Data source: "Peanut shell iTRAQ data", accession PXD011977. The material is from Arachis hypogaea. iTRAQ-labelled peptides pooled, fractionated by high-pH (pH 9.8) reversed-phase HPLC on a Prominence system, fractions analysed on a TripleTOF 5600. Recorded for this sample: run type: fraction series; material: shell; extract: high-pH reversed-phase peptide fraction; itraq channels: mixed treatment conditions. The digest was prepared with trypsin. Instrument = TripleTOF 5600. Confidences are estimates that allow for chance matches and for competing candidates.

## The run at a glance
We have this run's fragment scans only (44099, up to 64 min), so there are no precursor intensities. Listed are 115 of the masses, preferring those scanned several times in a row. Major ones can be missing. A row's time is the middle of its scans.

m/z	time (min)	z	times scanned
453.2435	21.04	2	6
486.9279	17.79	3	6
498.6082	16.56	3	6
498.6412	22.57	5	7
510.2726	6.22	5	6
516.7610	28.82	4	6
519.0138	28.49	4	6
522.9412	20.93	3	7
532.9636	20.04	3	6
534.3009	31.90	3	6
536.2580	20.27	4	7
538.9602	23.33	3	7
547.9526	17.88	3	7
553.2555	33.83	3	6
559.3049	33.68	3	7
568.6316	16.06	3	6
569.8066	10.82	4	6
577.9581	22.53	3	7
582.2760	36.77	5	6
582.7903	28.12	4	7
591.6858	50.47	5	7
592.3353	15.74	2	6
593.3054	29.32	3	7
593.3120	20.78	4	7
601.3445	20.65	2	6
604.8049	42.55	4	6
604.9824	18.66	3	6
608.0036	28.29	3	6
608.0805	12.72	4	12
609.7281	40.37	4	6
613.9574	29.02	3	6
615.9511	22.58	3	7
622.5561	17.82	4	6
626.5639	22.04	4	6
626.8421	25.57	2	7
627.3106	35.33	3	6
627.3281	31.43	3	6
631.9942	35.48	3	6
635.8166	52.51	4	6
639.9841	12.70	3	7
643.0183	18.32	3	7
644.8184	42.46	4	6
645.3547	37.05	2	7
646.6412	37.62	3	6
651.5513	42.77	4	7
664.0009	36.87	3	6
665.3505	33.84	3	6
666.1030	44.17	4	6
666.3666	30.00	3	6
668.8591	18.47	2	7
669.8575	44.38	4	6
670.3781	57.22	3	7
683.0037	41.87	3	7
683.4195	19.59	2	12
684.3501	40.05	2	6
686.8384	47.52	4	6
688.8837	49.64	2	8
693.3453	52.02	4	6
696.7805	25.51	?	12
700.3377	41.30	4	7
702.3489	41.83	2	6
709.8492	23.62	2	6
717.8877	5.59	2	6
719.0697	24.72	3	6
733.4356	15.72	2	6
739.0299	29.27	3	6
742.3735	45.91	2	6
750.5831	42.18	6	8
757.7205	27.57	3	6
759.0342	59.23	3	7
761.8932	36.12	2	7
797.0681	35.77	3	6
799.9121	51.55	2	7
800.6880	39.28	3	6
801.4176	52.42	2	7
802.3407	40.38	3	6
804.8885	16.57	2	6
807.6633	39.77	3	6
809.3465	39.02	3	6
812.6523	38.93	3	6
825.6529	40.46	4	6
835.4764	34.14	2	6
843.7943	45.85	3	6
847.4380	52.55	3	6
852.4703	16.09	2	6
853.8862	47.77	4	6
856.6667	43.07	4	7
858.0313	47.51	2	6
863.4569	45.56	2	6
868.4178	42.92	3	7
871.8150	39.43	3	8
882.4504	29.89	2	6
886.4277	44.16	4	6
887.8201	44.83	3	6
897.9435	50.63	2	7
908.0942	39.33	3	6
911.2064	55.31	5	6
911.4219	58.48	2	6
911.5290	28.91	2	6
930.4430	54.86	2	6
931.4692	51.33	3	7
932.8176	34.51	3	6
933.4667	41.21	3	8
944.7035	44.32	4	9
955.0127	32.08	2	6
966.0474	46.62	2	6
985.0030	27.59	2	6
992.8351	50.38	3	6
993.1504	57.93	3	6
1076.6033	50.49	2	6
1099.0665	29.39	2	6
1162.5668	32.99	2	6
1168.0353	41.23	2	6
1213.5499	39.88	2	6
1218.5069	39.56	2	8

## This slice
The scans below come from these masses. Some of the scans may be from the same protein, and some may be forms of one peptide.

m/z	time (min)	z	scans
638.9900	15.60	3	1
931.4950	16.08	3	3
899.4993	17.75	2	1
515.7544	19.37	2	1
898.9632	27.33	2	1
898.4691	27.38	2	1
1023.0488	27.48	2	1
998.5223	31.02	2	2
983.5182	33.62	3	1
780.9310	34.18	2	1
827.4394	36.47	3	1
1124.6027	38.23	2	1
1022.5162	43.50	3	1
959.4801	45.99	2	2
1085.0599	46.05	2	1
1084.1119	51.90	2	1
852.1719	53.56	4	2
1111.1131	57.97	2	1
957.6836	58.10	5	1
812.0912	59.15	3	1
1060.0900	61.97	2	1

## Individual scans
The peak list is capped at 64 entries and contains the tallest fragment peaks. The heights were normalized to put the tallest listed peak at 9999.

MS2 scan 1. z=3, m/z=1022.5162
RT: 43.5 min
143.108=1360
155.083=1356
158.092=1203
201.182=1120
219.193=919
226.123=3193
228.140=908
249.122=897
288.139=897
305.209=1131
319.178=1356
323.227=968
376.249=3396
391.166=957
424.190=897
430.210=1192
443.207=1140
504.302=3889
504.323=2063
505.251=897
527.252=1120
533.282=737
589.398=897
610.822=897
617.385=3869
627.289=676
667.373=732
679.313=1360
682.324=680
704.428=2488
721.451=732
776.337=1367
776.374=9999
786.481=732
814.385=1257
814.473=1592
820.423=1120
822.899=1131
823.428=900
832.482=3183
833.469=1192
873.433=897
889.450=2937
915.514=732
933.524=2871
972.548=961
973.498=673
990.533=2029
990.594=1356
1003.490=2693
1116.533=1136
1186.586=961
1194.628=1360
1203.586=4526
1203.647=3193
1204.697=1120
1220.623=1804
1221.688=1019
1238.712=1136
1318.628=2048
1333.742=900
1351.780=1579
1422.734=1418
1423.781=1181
Peak assignments: 319.178 [y3 +SGR], 505.251 [y4 +W], 679.313 [y6 +SS], 776.374 [y7 +P], 889.450 [y8 +L], 1003.490 [y9 +N], 376.249 [b1 +(itraq8)-A], 504.302 [b2 +Q], 617.385 [b3 +L], 704.428 [b4 +S], 832.482 [b5 +Q], 933.524 [b6 +T], 990.533 [b7 +G], 158.092 [y1-17], 1186.586 [y11-17], 814.473 [b5-18], 915.514 [b6-18], 972.548 [b7-18], 1333.742 [b10-18], 589.398 [a3], 155.083 [int(PG)], 249.122 [int(FT)], 305.209 [whole tag]
Match: (itraq8)-AQLSQTGFTLAPGATNSLNLPSSWSGR
Certainty: secure, 99%
From: Thaumatin-like protein (Ahy_A02g005535, A0A445E7E4)

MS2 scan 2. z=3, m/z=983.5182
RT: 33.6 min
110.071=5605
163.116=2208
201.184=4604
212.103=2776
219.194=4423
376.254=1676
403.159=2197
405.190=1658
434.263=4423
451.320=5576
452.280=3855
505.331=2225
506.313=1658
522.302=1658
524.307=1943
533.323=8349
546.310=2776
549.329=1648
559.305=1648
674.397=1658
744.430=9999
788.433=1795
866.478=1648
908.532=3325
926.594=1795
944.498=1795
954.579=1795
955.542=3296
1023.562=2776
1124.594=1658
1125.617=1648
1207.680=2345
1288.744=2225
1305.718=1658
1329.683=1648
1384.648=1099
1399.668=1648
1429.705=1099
Peak assignments: 451.320 [y1 +K(itraq8)], 908.532 [y6], 1023.562 [y7 +N(deam)], 1124.594 [y8 +T], 434.263 [b1 +(itraq8)-E], 533.323 [b2 +V], 744.430 [b4 +PN], 546.310 [b7(2+) +PIH], 1288.744 [b9-17], 505.331 [a2], 212.103 [int(PN)], 110.071 [imm. H]
Match: (itraq8)-EVPNPIHLTVDTGFTN(deam)GEGTIK(itraq8)
Certainty: probable, 90%
From: Eukaryotic translation initiation factor 3 subunit F (Ahy_A10g049714, A0A444X2Q0)

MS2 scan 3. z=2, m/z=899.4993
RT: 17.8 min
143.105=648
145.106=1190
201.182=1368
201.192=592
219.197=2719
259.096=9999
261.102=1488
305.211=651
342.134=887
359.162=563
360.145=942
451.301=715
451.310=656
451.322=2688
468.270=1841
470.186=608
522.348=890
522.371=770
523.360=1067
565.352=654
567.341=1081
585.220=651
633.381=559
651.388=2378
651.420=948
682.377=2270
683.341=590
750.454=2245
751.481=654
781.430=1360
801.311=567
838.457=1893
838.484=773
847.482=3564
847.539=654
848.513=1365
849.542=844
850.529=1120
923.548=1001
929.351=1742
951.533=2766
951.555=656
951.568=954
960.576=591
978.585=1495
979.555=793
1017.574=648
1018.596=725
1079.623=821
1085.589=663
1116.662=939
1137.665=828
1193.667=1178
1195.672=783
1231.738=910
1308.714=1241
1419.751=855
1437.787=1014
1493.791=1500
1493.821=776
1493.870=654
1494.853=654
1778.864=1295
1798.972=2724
Peak assignments: 451.322 [y1 +K(itraq8)], 565.352 [y2 +N], 750.454 [y4 +AN], 847.482 [y5 +P], 960.576 [y6 +I], 1116.662 [y8 +VG], 468.270 [b1 +(itraq8)-Y], 567.341 [b2 +V], 682.377 [b3 +D], 781.430 [b4 +V], 838.457 [b5 +G], 951.555 [b6 +I], 923.548 [a6], 305.211 [whole tag]
Match: (itraq8)-YVDVGIPANNK(itraq8)
Certainty: secure, 99%
From: Small ribosomal subunit protein uS2 (Ahy_A07g036017, A0A445CF09)

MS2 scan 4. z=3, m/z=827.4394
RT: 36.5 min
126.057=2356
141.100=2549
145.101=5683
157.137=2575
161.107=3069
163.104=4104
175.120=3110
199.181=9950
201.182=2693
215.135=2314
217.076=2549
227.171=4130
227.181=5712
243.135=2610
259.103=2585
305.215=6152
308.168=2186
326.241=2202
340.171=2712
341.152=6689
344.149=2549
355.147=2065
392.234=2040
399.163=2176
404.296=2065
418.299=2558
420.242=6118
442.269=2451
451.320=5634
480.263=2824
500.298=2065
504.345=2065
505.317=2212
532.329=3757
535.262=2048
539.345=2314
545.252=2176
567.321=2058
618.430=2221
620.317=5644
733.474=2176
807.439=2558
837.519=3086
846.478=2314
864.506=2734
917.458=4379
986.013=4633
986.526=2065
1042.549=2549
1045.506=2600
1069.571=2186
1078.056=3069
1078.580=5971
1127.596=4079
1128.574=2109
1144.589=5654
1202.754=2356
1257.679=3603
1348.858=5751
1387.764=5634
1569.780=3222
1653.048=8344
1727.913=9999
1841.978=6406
Peak assignments: 175.120 [y1 +R], 620.317 [y5], 1387.764 [y12], 1727.913 [y15 +PQD], 1841.978 [y16 +N], 986.013 [y17(2+) +E], 1042.549 [y18(2+) +I], 1078.056 [y19(2+) +A], 1127.596 [y20(2+) +V], 227.171 [b2 +II], 326.241 [b3 +V], 917.458 [y8-17], 1045.506 [y9-17], 1144.589 [y10-17], 1257.679 [y11-17], 807.439 [y14-17(2+)], 1069.571 [y19-17(2+)], 199.181 [a2]
Match: IIVAIENPQDIIVQSARPYGQR
Certainty: probable, 90%
From: Small ribosomal subunit protein uS2 (Ahy_A07g036017, A0A445CF09)

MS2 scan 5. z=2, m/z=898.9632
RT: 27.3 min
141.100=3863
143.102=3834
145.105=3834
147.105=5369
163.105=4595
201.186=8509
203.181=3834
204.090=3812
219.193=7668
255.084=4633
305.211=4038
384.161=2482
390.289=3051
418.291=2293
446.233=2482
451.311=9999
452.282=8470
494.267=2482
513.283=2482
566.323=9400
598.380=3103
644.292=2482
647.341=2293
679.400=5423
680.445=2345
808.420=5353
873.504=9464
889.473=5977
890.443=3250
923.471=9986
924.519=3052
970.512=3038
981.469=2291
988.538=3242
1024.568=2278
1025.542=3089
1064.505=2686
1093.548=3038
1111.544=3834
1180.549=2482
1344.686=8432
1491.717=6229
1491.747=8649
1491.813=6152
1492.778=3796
Peak assignments: 451.311 [y1 +K(itraq8)], 598.380 [y2 +F], 873.504 [y5 +TSS], 988.538 [y6 +D], 1344.686 [y9 +NLE], 452.282 [b1 +(itraq8)-F], 566.323 [b2 +N], 679.400 [b3 +L], 923.471 [b5 +ED], 1111.544 [b7 +TS], 970.512 [y6-18], 1093.548 [b7-18], 1180.549 [b8-18], 889.473 [precursor-18(2+)], 305.211 [whole tag]
Match: (itraq8)-FNLEDTSSFK(itraq8) selected as M+1
Certainty: secure, 99%
From: 4-alpha-glucanotransferase (Ahy_A06g028750, A0A445CRL1)

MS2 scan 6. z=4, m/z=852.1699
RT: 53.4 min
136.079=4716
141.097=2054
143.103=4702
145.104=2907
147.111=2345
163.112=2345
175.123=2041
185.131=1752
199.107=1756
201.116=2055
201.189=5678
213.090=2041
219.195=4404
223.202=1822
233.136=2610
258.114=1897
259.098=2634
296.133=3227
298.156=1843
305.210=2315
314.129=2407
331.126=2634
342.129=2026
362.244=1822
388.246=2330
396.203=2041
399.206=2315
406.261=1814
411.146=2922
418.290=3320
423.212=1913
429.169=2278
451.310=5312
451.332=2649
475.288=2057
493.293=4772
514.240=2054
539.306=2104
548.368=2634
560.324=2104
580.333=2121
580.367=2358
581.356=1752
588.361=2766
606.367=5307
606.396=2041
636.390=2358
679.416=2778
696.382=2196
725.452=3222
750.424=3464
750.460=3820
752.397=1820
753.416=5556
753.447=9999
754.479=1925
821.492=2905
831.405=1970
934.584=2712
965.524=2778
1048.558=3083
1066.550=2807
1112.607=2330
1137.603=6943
Peak assignments: 451.310 [y1 +K(itraq8)], 580.367 [y2 +E], 679.416 [y3 +V], 750.460 [y4 +A], 821.492 [y5 +A], 934.584 [y6 +I], 406.261 [b1 +(itraq8)-T], 493.293 [b2 +S], 606.367 [b3 +I], 753.447 [b4 +F], 965.524 [b6 +PD], 1137.603 [b8 +TA], 475.288 [b2-18], 588.361 [b3-18], 1048.558 [b7-18], 331.126 [int(SQD)], 342.129 [int(PED)], 305.210 [whole tag]
Match: (itraq8)-TSIFPDTAYNSPEDSISQDVIAAVEK(itraq8)
Certainty: probable, 90%
From: DUF1421 domain-containing protein (Ahy_A08g039789, A0A445BXB7)

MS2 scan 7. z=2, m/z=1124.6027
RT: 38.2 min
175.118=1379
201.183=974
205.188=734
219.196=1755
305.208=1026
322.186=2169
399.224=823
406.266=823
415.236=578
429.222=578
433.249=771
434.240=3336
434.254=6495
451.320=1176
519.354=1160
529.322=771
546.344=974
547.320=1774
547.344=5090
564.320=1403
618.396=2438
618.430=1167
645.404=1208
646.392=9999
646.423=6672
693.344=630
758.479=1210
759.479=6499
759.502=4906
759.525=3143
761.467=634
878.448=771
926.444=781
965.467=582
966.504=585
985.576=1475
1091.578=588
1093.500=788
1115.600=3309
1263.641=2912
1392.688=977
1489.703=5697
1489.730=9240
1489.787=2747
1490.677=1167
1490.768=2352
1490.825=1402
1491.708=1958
Peak assignments: 175.118 [y1 +R], 322.186 [y2 +F], 564.320 [y4 +IE], 693.344 [y5 +E], 878.448 [y7 +GQ], 965.467 [y8 +S], 1263.641 [y11 +GIQ], 1392.688 [y12 +E], 1489.730 [y13 +P], 434.254 [b1 +(itraq8)-E], 547.344 [b2 +L], 759.502 [b4 +VL], 985.576 [b6 +PE], 529.322 [b2-18], 406.266 [a1], 519.354 [a2], 1115.600 [precursor-18(2+)]
Match: (itraq8)-ELVLPEGIQSGQEIEFR
Certainty: secure, 99%
From: 4-alpha-glucanotransferase (Ahy_A06g028750, A0A445CRL1)

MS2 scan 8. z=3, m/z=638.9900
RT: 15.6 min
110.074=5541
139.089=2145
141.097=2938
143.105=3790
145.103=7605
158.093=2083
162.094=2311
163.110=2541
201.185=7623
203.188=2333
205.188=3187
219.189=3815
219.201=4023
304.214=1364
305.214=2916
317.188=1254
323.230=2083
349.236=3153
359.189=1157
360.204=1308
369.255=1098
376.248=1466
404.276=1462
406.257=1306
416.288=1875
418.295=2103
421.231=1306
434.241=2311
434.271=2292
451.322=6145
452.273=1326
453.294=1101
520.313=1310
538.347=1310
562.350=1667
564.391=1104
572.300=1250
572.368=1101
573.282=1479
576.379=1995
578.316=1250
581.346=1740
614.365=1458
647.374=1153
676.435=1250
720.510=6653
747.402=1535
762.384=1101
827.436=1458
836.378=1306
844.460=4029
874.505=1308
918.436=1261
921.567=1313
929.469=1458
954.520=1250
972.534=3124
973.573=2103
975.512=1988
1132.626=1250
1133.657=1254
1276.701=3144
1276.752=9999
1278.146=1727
Peak assignments: nothing assigned
Match: not identified

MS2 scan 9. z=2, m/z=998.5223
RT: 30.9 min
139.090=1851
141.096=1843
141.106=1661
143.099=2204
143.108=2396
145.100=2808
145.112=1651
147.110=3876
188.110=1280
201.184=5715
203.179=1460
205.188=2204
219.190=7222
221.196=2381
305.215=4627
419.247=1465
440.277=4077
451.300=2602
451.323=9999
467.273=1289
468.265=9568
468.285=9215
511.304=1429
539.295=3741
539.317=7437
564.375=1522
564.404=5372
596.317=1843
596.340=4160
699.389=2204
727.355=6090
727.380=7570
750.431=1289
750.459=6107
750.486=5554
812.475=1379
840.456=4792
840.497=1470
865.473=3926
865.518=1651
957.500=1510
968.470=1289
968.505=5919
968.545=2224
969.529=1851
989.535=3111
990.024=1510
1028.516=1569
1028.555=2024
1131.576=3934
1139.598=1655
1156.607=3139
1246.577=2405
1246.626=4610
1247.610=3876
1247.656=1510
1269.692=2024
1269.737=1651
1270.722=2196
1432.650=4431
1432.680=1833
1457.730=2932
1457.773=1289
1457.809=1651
Peak assignments: 451.323 [y1 +K(itraq8)], 564.404 [y2 +L], 750.459 [y4 +GE], 1028.555 [y6 +YD], 1156.607 [y7 +Q], 1269.692 [y8 +L], 1457.773 [y10 +GM], 468.285 [b1 +(itraq8)-Y], 539.317 [b2 +A], 596.340 [b3 +G], 727.380 [b4 +M], 840.456 [b5 +L], 968.505 [b6 +Q], 1131.576 [b7 +Y], 1246.626 [b8 +D], 1432.680 [b10 +GE], 1139.598 [y7-17], 440.277 [a1], 989.535 [precursor-18(2+)], 990.024 [precursor-17(2+)], 305.215 [whole tag]
Match: (itraq8)-YAGMLQYDGELK(itraq8)
Certainty: secure, 99%
From: 2,3-bisphosphoglycerate-independent phosphoglycerate mutase (Ahy_A04g018609, A0A445DE35)

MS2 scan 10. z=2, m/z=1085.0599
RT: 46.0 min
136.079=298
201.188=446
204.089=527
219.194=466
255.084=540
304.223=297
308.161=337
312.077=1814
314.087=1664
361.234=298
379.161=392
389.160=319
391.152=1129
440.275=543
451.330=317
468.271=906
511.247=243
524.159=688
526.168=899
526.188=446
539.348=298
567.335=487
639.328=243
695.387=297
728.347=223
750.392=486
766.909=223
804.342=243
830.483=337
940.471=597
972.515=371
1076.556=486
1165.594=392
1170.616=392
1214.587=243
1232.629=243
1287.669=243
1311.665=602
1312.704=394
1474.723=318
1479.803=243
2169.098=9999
Peak assignments: 1311.665 [y11], 1474.723 [y12 +Y], 468.271 [b1 +(itraq8)-Y], 567.335 [b2 +V], 695.387 [b3 +Q], 972.515 [b5 +YN], 1287.669 [b8-18], 440.275 [a1], 539.348 [a2], 1076.556 [precursor-17(2+)]
Match: (itraq8)-YVQYNIYGNLFEVSR
Certainty: probable, 90%
From: Mitogen-activated protein kinase (Ahy_A04g018111, A0A444ZMP3)

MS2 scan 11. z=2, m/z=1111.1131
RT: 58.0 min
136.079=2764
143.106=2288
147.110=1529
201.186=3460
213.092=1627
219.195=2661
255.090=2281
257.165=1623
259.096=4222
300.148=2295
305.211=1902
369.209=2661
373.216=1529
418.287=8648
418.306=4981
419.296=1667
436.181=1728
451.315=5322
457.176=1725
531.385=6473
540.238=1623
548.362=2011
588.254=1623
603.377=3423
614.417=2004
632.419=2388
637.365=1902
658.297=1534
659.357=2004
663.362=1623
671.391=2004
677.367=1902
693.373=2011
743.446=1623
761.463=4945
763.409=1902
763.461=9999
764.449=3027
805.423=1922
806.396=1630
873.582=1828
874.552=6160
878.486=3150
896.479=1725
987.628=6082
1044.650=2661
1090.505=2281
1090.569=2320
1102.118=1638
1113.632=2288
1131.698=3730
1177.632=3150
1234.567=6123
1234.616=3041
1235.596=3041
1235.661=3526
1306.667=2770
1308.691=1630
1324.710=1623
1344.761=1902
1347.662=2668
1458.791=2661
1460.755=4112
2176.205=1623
Peak assignments: 763.461 [y7], 878.486 [y8 +D], 1090.569 [y10 +PD], 1234.616 [y12 +GS], 1460.755 [y14 +LI], 531.385 [b2 +(itraq8)-LI], 632.419 [b3 +T], 761.463 [b4 +E], 874.552 [b5 +L], 987.628 [b6 +I], 1044.650 [b7 +G], 1131.698 [b8 +S], 1458.791 [b11 +PDD], 614.417 [b3-18], 743.446 [b4-18], 1102.118 [precursor-18(2+)], 305.211 [whole tag]
Match: (itraq8)-LITELIGSPDDASLGFLR
Certainty: secure, 99%
From: Mitogen-activated protein kinase (Ahy_A04g018111, A0A444ZMP3)

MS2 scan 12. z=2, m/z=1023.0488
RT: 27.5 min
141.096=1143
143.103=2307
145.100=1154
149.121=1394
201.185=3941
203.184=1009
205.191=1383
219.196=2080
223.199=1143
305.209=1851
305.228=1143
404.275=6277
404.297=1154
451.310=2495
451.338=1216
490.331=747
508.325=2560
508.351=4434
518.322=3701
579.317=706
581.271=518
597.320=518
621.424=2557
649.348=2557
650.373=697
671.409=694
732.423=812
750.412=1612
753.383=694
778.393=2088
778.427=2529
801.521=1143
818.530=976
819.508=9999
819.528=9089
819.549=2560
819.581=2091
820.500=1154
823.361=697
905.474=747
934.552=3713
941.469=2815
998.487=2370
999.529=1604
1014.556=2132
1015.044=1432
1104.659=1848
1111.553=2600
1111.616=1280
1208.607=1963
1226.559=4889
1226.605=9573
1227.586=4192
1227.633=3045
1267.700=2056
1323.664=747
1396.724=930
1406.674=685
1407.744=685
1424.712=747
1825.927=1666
Peak assignments: 451.310 [y1 +K(itraq8)], 621.424 [y3 +IG], 819.528 [y5 +PT], 934.552 [y6 +D], 1104.659 [y8 +GL], 1267.700 [y9 +Y], 404.275 [b1 +(itraq8)-V], 518.322 [b2 +N], 778.393 [b4 +ME], 941.469 [b5 +Y], 998.487 [b6 +G], 1226.605 [b8 +LD], 1323.664 [b9 +P], 1424.712 [b10 +T], 801.521 [y5-18], 1208.607 [b8-18], 1406.674 [b10-18], 490.331 [a2], 750.412 [a4], 1014.556 [precursor-17(2+)]
Match: (itraq8)-VNMEYGLDPTIGK(itraq8)
Certainty: secure, 99%
From: fumarate hydratase (Ahy_B01g053249, A0A445ARD2)

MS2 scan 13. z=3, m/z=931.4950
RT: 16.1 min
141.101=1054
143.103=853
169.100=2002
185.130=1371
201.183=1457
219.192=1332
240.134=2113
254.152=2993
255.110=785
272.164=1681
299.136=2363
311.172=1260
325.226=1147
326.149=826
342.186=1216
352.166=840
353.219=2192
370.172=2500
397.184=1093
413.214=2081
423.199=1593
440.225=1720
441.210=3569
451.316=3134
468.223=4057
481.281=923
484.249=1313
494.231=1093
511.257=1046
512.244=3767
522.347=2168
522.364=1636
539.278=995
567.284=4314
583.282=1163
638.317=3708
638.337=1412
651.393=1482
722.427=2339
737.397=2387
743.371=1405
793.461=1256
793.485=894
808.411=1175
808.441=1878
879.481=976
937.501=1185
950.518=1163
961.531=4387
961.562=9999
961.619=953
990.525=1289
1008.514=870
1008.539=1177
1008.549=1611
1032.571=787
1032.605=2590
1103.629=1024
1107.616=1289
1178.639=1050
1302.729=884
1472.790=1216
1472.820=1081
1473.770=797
Peak assignments: 451.316 [y1 +K(itraq8)], 522.347 [y2 +A], 651.393 [y3 +E], 722.427 [y4 +A], 793.461 [y5 +A], 961.562 [y7 +PA], 481.281 [y7(2+)], 1032.605 [y8 +A], 1103.629 [y9 +A], 1472.790 [y14], 185.130 [b2 +LA], 272.164 [b3 +S], 937.501 [b12], 1008.549 [b13 +A], 1107.616 [b14 +V], 1178.639 [b15 +A], 254.152 [b3-18], 353.219 [b4-18], 990.525 [b13-18], 1302.729 [b17-18], 240.134 [int(AAP)], 311.172 [int(AAAP)], 370.172 [int(PSGGA)]
Match: LASVPAGGGGAVAVAAAPSGGAAAPAAAEAK(itraq8)
Certainty: secure, 99%
From: 60S acidic ribosomal protein (Ahy_B05g078484, A0A444Z788)

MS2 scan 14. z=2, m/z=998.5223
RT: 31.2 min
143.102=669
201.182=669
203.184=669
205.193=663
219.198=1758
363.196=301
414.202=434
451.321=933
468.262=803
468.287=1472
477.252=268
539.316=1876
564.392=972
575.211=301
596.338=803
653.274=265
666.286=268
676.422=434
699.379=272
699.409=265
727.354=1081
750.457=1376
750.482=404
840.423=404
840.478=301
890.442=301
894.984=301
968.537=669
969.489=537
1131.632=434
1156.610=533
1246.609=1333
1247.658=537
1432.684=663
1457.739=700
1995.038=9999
The same precursor as scan 9 and at about the same time. Recurring here: that scan's b2, b3, b8, b10, y1, y2, y4 and y7.
Peak assignments: 451.321 [y1 +K(itraq8)], 564.392 [y2 +L], 750.457 [y4 +GE], 1156.610 [y7 +QYD], 1457.739 [y10 +GML], 539.316 [b2 +(itraq8)-YA], 596.338 [b3 +G], 1246.609 [b8], 1432.684 [b10 +GE], 676.422 [y3-17]
Match: (itraq8)-YAGMLQYDGELK(itraq8)
Certainty: secure, 99%
From: 2,3-bisphosphoglycerate-independent phosphoglycerate mutase (Ahy_A04g018609, A0A445DE35)

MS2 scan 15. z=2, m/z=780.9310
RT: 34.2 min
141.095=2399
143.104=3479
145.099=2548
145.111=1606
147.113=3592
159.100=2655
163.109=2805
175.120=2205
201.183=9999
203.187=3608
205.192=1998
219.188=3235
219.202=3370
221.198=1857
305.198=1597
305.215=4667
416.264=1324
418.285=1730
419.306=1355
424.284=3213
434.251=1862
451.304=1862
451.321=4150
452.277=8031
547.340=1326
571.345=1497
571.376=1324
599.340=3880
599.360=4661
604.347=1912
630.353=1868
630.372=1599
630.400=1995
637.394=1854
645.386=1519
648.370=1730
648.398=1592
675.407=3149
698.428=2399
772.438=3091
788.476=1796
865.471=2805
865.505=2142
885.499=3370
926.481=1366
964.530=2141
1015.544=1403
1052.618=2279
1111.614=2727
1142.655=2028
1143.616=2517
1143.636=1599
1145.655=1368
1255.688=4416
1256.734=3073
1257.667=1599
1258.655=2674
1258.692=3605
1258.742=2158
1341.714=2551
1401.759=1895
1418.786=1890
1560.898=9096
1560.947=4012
Peak assignments: 175.120 [y1 +R], 416.264 [y3 +LQ], 1015.544 [y8], 1143.616 [y9 +Q], 675.407 [b3 +(itraq8)-IQE], 788.476 [b4 +L], 1145.655 [b7 +Q(deam)VE], 1258.742 [b8 +L], 772.438 [precursor-17(2+)], 1560.898 [precursor], 305.215 [whole tag]
Match: (itraq8)-IQELQ(deam)VELQR
Certainty: favoured, 65%
Lower-ranked matches: (itraq8)-IQ(deam)ELQVELQR (outside chance, 5%); none of these (outside chance, 30%)
Positional isomers that this scan does not fully resolve.
From: WIT1/2 N-terminal helical bundle domain-containing protein (Ahy_A03g016214, A0A445E2K3), if the peptide is right

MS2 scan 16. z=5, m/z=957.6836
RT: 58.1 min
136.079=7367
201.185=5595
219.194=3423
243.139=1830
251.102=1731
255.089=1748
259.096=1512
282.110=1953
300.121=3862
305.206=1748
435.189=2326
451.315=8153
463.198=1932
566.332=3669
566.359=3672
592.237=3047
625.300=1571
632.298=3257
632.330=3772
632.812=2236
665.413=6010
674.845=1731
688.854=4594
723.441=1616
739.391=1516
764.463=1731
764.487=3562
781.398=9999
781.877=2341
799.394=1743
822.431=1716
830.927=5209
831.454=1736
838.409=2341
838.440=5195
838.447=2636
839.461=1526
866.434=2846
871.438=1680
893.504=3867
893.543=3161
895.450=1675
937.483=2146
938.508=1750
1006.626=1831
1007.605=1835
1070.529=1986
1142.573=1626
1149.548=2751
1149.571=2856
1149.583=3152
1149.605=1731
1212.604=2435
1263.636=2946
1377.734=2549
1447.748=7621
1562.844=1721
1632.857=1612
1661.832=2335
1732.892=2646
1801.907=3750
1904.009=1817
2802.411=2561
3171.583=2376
Peak assignments: 451.315 [y1 +K(itraq8)], 665.413 [y3 +VD], 764.487 [y4 +V], 1006.626 [y6 +IE], 1562.844 [y26(2+)], 838.440 [b4], 1149.583 [b7 +VPD], 1263.636 [b9 +GG], 688.854 [b10(2+) +L], 1447.748 [b11 +A], 781.398 [b12(2+) +N], 830.927 [b13(2+) +V], 1904.009 [b16 +AAT], 3171.583 [b28], 822.431 [b13-17(2+)], 282.110 [int(PSD-18)], 300.121 [int(PSD)]
Match: (itraq8)-FRN(deam)DVPDGGLANVAATVMNLHGFVAPSDYETTLIEVVDK(itraq8)
Certainty: favoured, 80%
Lower-ranked matches: (itraq8)-FR(cit)NDVPDGGLANVAATVMNLHGFVAPSDYETTLIEVVDK(itraq8) (outside chance, 5%); none of these (outside chance, 15%)
Positional isomers that this scan does not fully resolve.
From: 2,3-bisphosphoglycerate-independent phosphoglycerate mutase (Ahy_A04g018609, A0A445DE35)

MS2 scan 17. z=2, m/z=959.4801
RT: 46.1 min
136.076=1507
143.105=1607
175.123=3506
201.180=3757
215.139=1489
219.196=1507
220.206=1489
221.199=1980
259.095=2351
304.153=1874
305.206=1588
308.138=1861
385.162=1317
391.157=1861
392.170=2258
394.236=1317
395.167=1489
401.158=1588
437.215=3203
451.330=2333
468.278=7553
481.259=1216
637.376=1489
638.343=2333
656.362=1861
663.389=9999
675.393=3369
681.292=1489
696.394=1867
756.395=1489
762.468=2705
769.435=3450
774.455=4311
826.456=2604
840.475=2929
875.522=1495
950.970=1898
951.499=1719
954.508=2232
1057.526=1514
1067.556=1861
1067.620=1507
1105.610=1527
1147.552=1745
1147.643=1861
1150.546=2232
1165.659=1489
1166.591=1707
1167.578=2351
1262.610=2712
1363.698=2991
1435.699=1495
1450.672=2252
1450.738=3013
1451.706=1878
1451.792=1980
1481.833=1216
Peak assignments: 175.123 [y1 +R], 437.215 [y3 +FD], 681.292 [y5 +ED], 1363.698 [y12], 1450.738 [y13 +S], 468.278 [b1 +(itraq8)-Y], 656.362 [b3 +ST], 769.435 [b4 +I], 840.475 [b5 +A], 954.508 [b6 +N], 1067.620 [b7 +I], 638.343 [b3-18], 950.970 [precursor-17(2+)], 136.076 [imm. Y]
Match: (itraq8)-YSTIANIAVEDFDR
Certainty: secure, 99%
From: Ketoreductase domain-containing protein (Ahy_A06g029270, A0A445CT02)

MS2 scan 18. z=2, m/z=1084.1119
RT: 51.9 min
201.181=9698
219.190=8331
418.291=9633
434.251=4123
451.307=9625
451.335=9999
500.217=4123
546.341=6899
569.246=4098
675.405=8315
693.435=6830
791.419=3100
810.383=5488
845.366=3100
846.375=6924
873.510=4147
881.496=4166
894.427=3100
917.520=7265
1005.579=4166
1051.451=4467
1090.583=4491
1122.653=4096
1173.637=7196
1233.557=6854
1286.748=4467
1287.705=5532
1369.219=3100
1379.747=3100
Peak assignments: 451.307 [y1 +K(itraq8)], 693.435 [y3 +LE], 1122.653 [y7], 1379.747 [y9 +EQ], 418.291 [b1 +(itraq8)-I], 546.341 [b2 +Q], 675.405 [b3 +E], 917.520 [b5 +LE], 1173.637 [b7 +QQ], 1286.748 [b8 +I]
Match: (itraq8)-IQELEQQISTLEK(itraq8)
Certainty: secure, 99%
From: WIT1/2 N-terminal helical bundle domain-containing protein (Ahy_A03g016214, A0A445E2K3)

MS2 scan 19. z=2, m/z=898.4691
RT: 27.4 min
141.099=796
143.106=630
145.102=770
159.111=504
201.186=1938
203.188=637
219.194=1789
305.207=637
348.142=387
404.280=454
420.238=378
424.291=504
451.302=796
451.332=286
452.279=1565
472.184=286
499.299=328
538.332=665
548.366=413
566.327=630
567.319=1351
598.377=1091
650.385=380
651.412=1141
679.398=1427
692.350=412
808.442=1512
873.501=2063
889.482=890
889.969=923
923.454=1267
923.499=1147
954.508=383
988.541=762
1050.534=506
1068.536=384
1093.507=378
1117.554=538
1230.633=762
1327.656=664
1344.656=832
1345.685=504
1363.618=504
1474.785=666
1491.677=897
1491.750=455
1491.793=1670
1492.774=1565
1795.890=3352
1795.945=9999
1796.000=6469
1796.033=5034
Peak assignments: 598.377 [y2 +FK(itraq8)], 873.501 [y5 +TSS], 988.541 [y6 +D], 1117.554 [y7 +E], 1230.633 [y8 +L], 1344.656 [y9 +N], 452.279 [b1 +(itraq8)-F], 566.327 [b2 +N], 679.398 [b3 +L], 808.442 [b4 +E], 923.454 [b5 +D], 1327.656 [b9-18], 424.291 [a1], 538.332 [a2], 651.412 [a3], 889.482 [precursor-18(2+)], 889.969 [precursor-17(2+)], 1795.945 [precursor], 305.207 [whole tag]
Match: (itraq8)-FNLEDTSSFK(itraq8)
Certainty: secure, 99%
From: 4-alpha-glucanotransferase (Ahy_A06g028750, A0A445CRL1)

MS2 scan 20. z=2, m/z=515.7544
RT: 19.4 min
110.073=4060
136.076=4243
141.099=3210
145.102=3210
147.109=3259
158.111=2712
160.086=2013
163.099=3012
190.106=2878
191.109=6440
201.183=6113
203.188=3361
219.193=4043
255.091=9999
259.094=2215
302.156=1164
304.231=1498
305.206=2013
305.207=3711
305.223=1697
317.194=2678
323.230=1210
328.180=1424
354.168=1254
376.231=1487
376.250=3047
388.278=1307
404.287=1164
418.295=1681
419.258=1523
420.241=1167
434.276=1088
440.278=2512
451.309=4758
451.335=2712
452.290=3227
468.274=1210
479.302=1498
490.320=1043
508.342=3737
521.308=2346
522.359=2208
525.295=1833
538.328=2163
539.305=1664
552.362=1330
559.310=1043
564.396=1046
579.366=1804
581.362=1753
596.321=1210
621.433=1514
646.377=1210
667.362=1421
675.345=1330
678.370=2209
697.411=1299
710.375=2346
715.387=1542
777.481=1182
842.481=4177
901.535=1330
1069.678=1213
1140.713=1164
Peak assignments: nothing assigned
Match: not identified

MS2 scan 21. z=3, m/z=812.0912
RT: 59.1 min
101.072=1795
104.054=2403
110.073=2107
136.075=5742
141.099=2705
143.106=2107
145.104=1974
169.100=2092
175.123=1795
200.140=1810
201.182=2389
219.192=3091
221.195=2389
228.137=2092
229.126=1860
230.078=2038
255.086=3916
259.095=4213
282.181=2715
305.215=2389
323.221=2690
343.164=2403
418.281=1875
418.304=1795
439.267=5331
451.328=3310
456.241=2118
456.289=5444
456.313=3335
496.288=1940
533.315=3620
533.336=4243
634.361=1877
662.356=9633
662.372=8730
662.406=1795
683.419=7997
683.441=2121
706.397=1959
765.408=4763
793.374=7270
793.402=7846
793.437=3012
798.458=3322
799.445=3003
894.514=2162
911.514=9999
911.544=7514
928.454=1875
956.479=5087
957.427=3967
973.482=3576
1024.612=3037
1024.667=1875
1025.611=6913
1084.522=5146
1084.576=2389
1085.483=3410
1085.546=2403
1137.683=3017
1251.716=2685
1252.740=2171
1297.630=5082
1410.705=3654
Peak assignments: 456.289 [y4], 683.419 [y6 +NL], 798.458 [y7 +D], 911.544 [y8 +L], 1024.612 [y9 +I], 1137.683 [y10 +L], 418.304 [b1 +(itraq8)-I], 533.315 [b2 +D], 662.372 [b3 +E], 793.402 [b4 +M], 956.479 [b5 +Y], 1084.522 [b6 +Q], 1297.630 [b8 +VN], 1410.705 [b9 +L], 439.267 [y4-17], 894.514 [y8-17], 634.361 [a3], 765.408 [a4], 282.181 [int(LPA)], 456.241 [int(ILDN)], 104.054 [imm. M], 136.075 [imm. Y]
Match: (itraq8)-IDEMYQVNLILDNLPAIR
Certainty: secure, 99%
From: Major facilitator superfamily (MFS) profile domain-containing protein (Ahy_B01g055239, A0A445AVP1)

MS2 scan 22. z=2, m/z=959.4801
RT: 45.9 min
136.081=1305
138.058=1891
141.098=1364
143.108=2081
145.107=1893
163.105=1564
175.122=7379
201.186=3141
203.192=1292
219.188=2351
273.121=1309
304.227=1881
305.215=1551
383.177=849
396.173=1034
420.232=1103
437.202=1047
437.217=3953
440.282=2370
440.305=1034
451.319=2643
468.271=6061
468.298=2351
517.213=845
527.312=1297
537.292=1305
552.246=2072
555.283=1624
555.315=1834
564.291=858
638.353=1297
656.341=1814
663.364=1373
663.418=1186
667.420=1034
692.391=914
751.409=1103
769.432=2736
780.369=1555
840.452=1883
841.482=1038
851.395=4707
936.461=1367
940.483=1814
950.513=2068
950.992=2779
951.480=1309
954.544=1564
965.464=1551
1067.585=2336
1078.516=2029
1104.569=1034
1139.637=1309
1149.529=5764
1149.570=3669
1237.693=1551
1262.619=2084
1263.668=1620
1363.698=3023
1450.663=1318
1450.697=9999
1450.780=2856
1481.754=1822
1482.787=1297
Same precursor as scan 17 and at about the same time. The peaks in common include scan 17's b1, b4, y1, y3 and y12.
Peak assignments: 175.122 [y1 +R], 437.217 [y3 +FD], 552.246 [y4 +D], 851.395 [y7 +AVE], 1078.516 [y9 +NI], 1149.570 [y10 +A], 1262.619 [y11 +I], 1363.698 [y12 +T], 1450.697 [y13 +S], 468.271 [b1 +(itraq8)-Y], 555.315 [b2 +S], 769.432 [b4 +TI], 1067.585 [b7 +ANI], 1237.693 [b9 +AV], 1481.754 [b11 +ED], 273.121 [y2-17], 537.292 [b2-18], 638.353 [b3-18], 440.282 [a1], 527.312 [a2], 950.992 [precursor-17(2+)], 305.215 [whole tag]
Match: (itraq8)-YSTIANIAVEDFDR
Certainty: secure, 99%
From: Ketoreductase domain-containing protein (Ahy_A06g029270, A0A445CT02)

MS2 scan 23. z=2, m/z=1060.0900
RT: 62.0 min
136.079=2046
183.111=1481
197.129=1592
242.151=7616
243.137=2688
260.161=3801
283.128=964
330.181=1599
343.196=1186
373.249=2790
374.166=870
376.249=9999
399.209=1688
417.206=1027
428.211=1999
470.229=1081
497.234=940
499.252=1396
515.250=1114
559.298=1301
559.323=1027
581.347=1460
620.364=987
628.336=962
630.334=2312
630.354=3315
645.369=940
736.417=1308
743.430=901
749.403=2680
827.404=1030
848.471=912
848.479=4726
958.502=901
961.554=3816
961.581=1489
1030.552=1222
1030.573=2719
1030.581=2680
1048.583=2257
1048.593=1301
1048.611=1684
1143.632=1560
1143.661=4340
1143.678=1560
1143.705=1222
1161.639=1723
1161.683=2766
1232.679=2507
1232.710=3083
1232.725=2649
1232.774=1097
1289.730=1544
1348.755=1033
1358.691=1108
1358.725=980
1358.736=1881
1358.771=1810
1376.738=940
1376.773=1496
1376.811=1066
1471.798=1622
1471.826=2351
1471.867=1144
Peak assignments: 260.161 [y2 +QI], 373.249 [y3 +L], 376.249 [b1 +(itraq8)-A], 620.364 [b3 +PF], 749.403 [b4 +E], 848.479 [b5 +V], 961.554 [b6 +L], 1048.593 [b7 +S], 1161.683 [b8 +L], 1232.725 [b9 +A], 1289.730 [b10 +G], 1376.773 [b11 +S], 242.151 [y2-18], 243.137 [y2-17], 1030.581 [b7-18], 1143.678 [b8-18], 1358.771 [b11-18], 1471.826 [b12-18]
Match: (itraq8)-APFEVLSLAGSIANALQI selected as M+1
Certainty: probable, 90%

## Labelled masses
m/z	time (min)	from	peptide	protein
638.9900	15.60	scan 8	unlabelled	-
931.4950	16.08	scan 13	LASVPAGGGGAVAVAAAPSGGAAAPAAAEAK(itraq8)	60S acidic ribosomal protein (A0A444Z788)
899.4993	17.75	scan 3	(itraq8)-YVDVGIPANNK(itraq8)	Small ribosomal subunit protein uS2 (A0A445CF09)
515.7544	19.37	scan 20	unlabelled	-
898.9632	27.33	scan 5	(itraq8)-FNLEDTSSFK(itraq8) selected as M+1	4-alpha-glucanotransferase (A0A445CRL1)
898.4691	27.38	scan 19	(itraq8)-FNLEDTSSFK(itraq8)	4-alpha-glucanotransferase (A0A445CRL1)
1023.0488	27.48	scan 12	(itraq8)-VNMEYGLDPTIGK(itraq8)	fumarate hydratase (A0A445ARD2)
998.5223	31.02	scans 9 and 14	(itraq8)-YAGMLQYDGELK(itraq8)	2,3-bisphosphoglycerate-independent phosphoglycerate mutase (A0A445DE35)
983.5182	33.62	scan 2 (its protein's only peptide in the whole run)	(itraq8)-EVPNPIHLTVDTGFTN(deam)GEGTIK(itraq8)	Eukaryotic translation initiation factor 3 subunit F (A0A444X2Q0) (rests on one peptide)
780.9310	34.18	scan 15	(itraq8)-IQELQ(deam)VELQR (uncertain)	WIT1/2 N-terminal helical bundle domain-containing protein (A0A445E2K3), if the peptide is right
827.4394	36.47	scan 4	IIVAIENPQDIIVQSARPYGQR	Small ribosomal subunit protein uS2 (A0A445CF09)
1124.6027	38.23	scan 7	(itraq8)-ELVLPEGIQSGQEIEFR	4-alpha-glucanotransferase (A0A445CRL1)
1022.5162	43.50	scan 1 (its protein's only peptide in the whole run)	(itraq8)-AQLSQTGFTLAPGATNSLNLPSSWSGR	Thaumatin-like protein (A0A445E7E4) (rests on one peptide)
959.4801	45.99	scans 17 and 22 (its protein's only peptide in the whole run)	(itraq8)-YSTIANIAVEDFDR	Ketoreductase domain-containing protein (A0A445CT02) (rests on one peptide)
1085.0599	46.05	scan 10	(itraq8)-YVQYNIYGNLFEVSR	Mitogen-activated protein kinase (A0A444ZMP3)
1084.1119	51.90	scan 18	(itraq8)-IQELEQQISTLEK(itraq8)	WIT1/2 N-terminal helical bundle domain-containing protein (A0A445E2K3)
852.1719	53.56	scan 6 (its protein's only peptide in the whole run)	(itraq8)-TSIFPDTAYNSPEDSISQDVIAAVEK(itraq8)	DUF1421 domain-containing protein (A0A445BXB7) (rests on one peptide)
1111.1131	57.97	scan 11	(itraq8)-LITELIGSPDDASLGFLR	Mitogen-activated protein kinase (A0A444ZMP3)
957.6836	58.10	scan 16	(itraq8)-FRN(deam)DVPDGGLANVAATVMNLHGFVAPSDYETTLIEVVDK(itraq8) (site uncertain)	2,3-bisphosphoglycerate-independent phosphoglycerate mutase (A0A445DE35)
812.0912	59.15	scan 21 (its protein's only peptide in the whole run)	(itraq8)-IDEMYQVNLILDNLPAIR	Major facilitator superfamily (MFS) profile domain-containing protein (A0A445AVP1) (rests on one peptide)
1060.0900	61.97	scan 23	(itraq8)-APFEVLSLAGSIANALQI selected as M+1	-

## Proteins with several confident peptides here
- Scans 3 and 4: 2 peptides of Small ribosomal subunit protein uS2 (Ahy_A07g036017, A0A445CF09). These scans cover residues 72-93 and 164-174 of its 309 residues.
- Scans 5, 7 and 19: 2 peptides of 4-alpha-glucanotransferase (Ahy_A06g028750, A0A445CRL1). These scans cover residues 95-111 and 680-689 of its 942 residues.
- Scans 9, 14 and 16: 2 peptides of 2,3-bisphosphoglycerate-independent phosphoglycerate mutase (Ahy_A04g018609, A0A445DE35). These scans cover residues 316-327 and 522-560 of its 560 residues.
- Scans 10 and 11: 2 peptides of Mitogen-activated protein kinase (Ahy_A04g018111, A0A444ZMP3). These scans cover residues 25-39 and 254-271 of its 376 residues.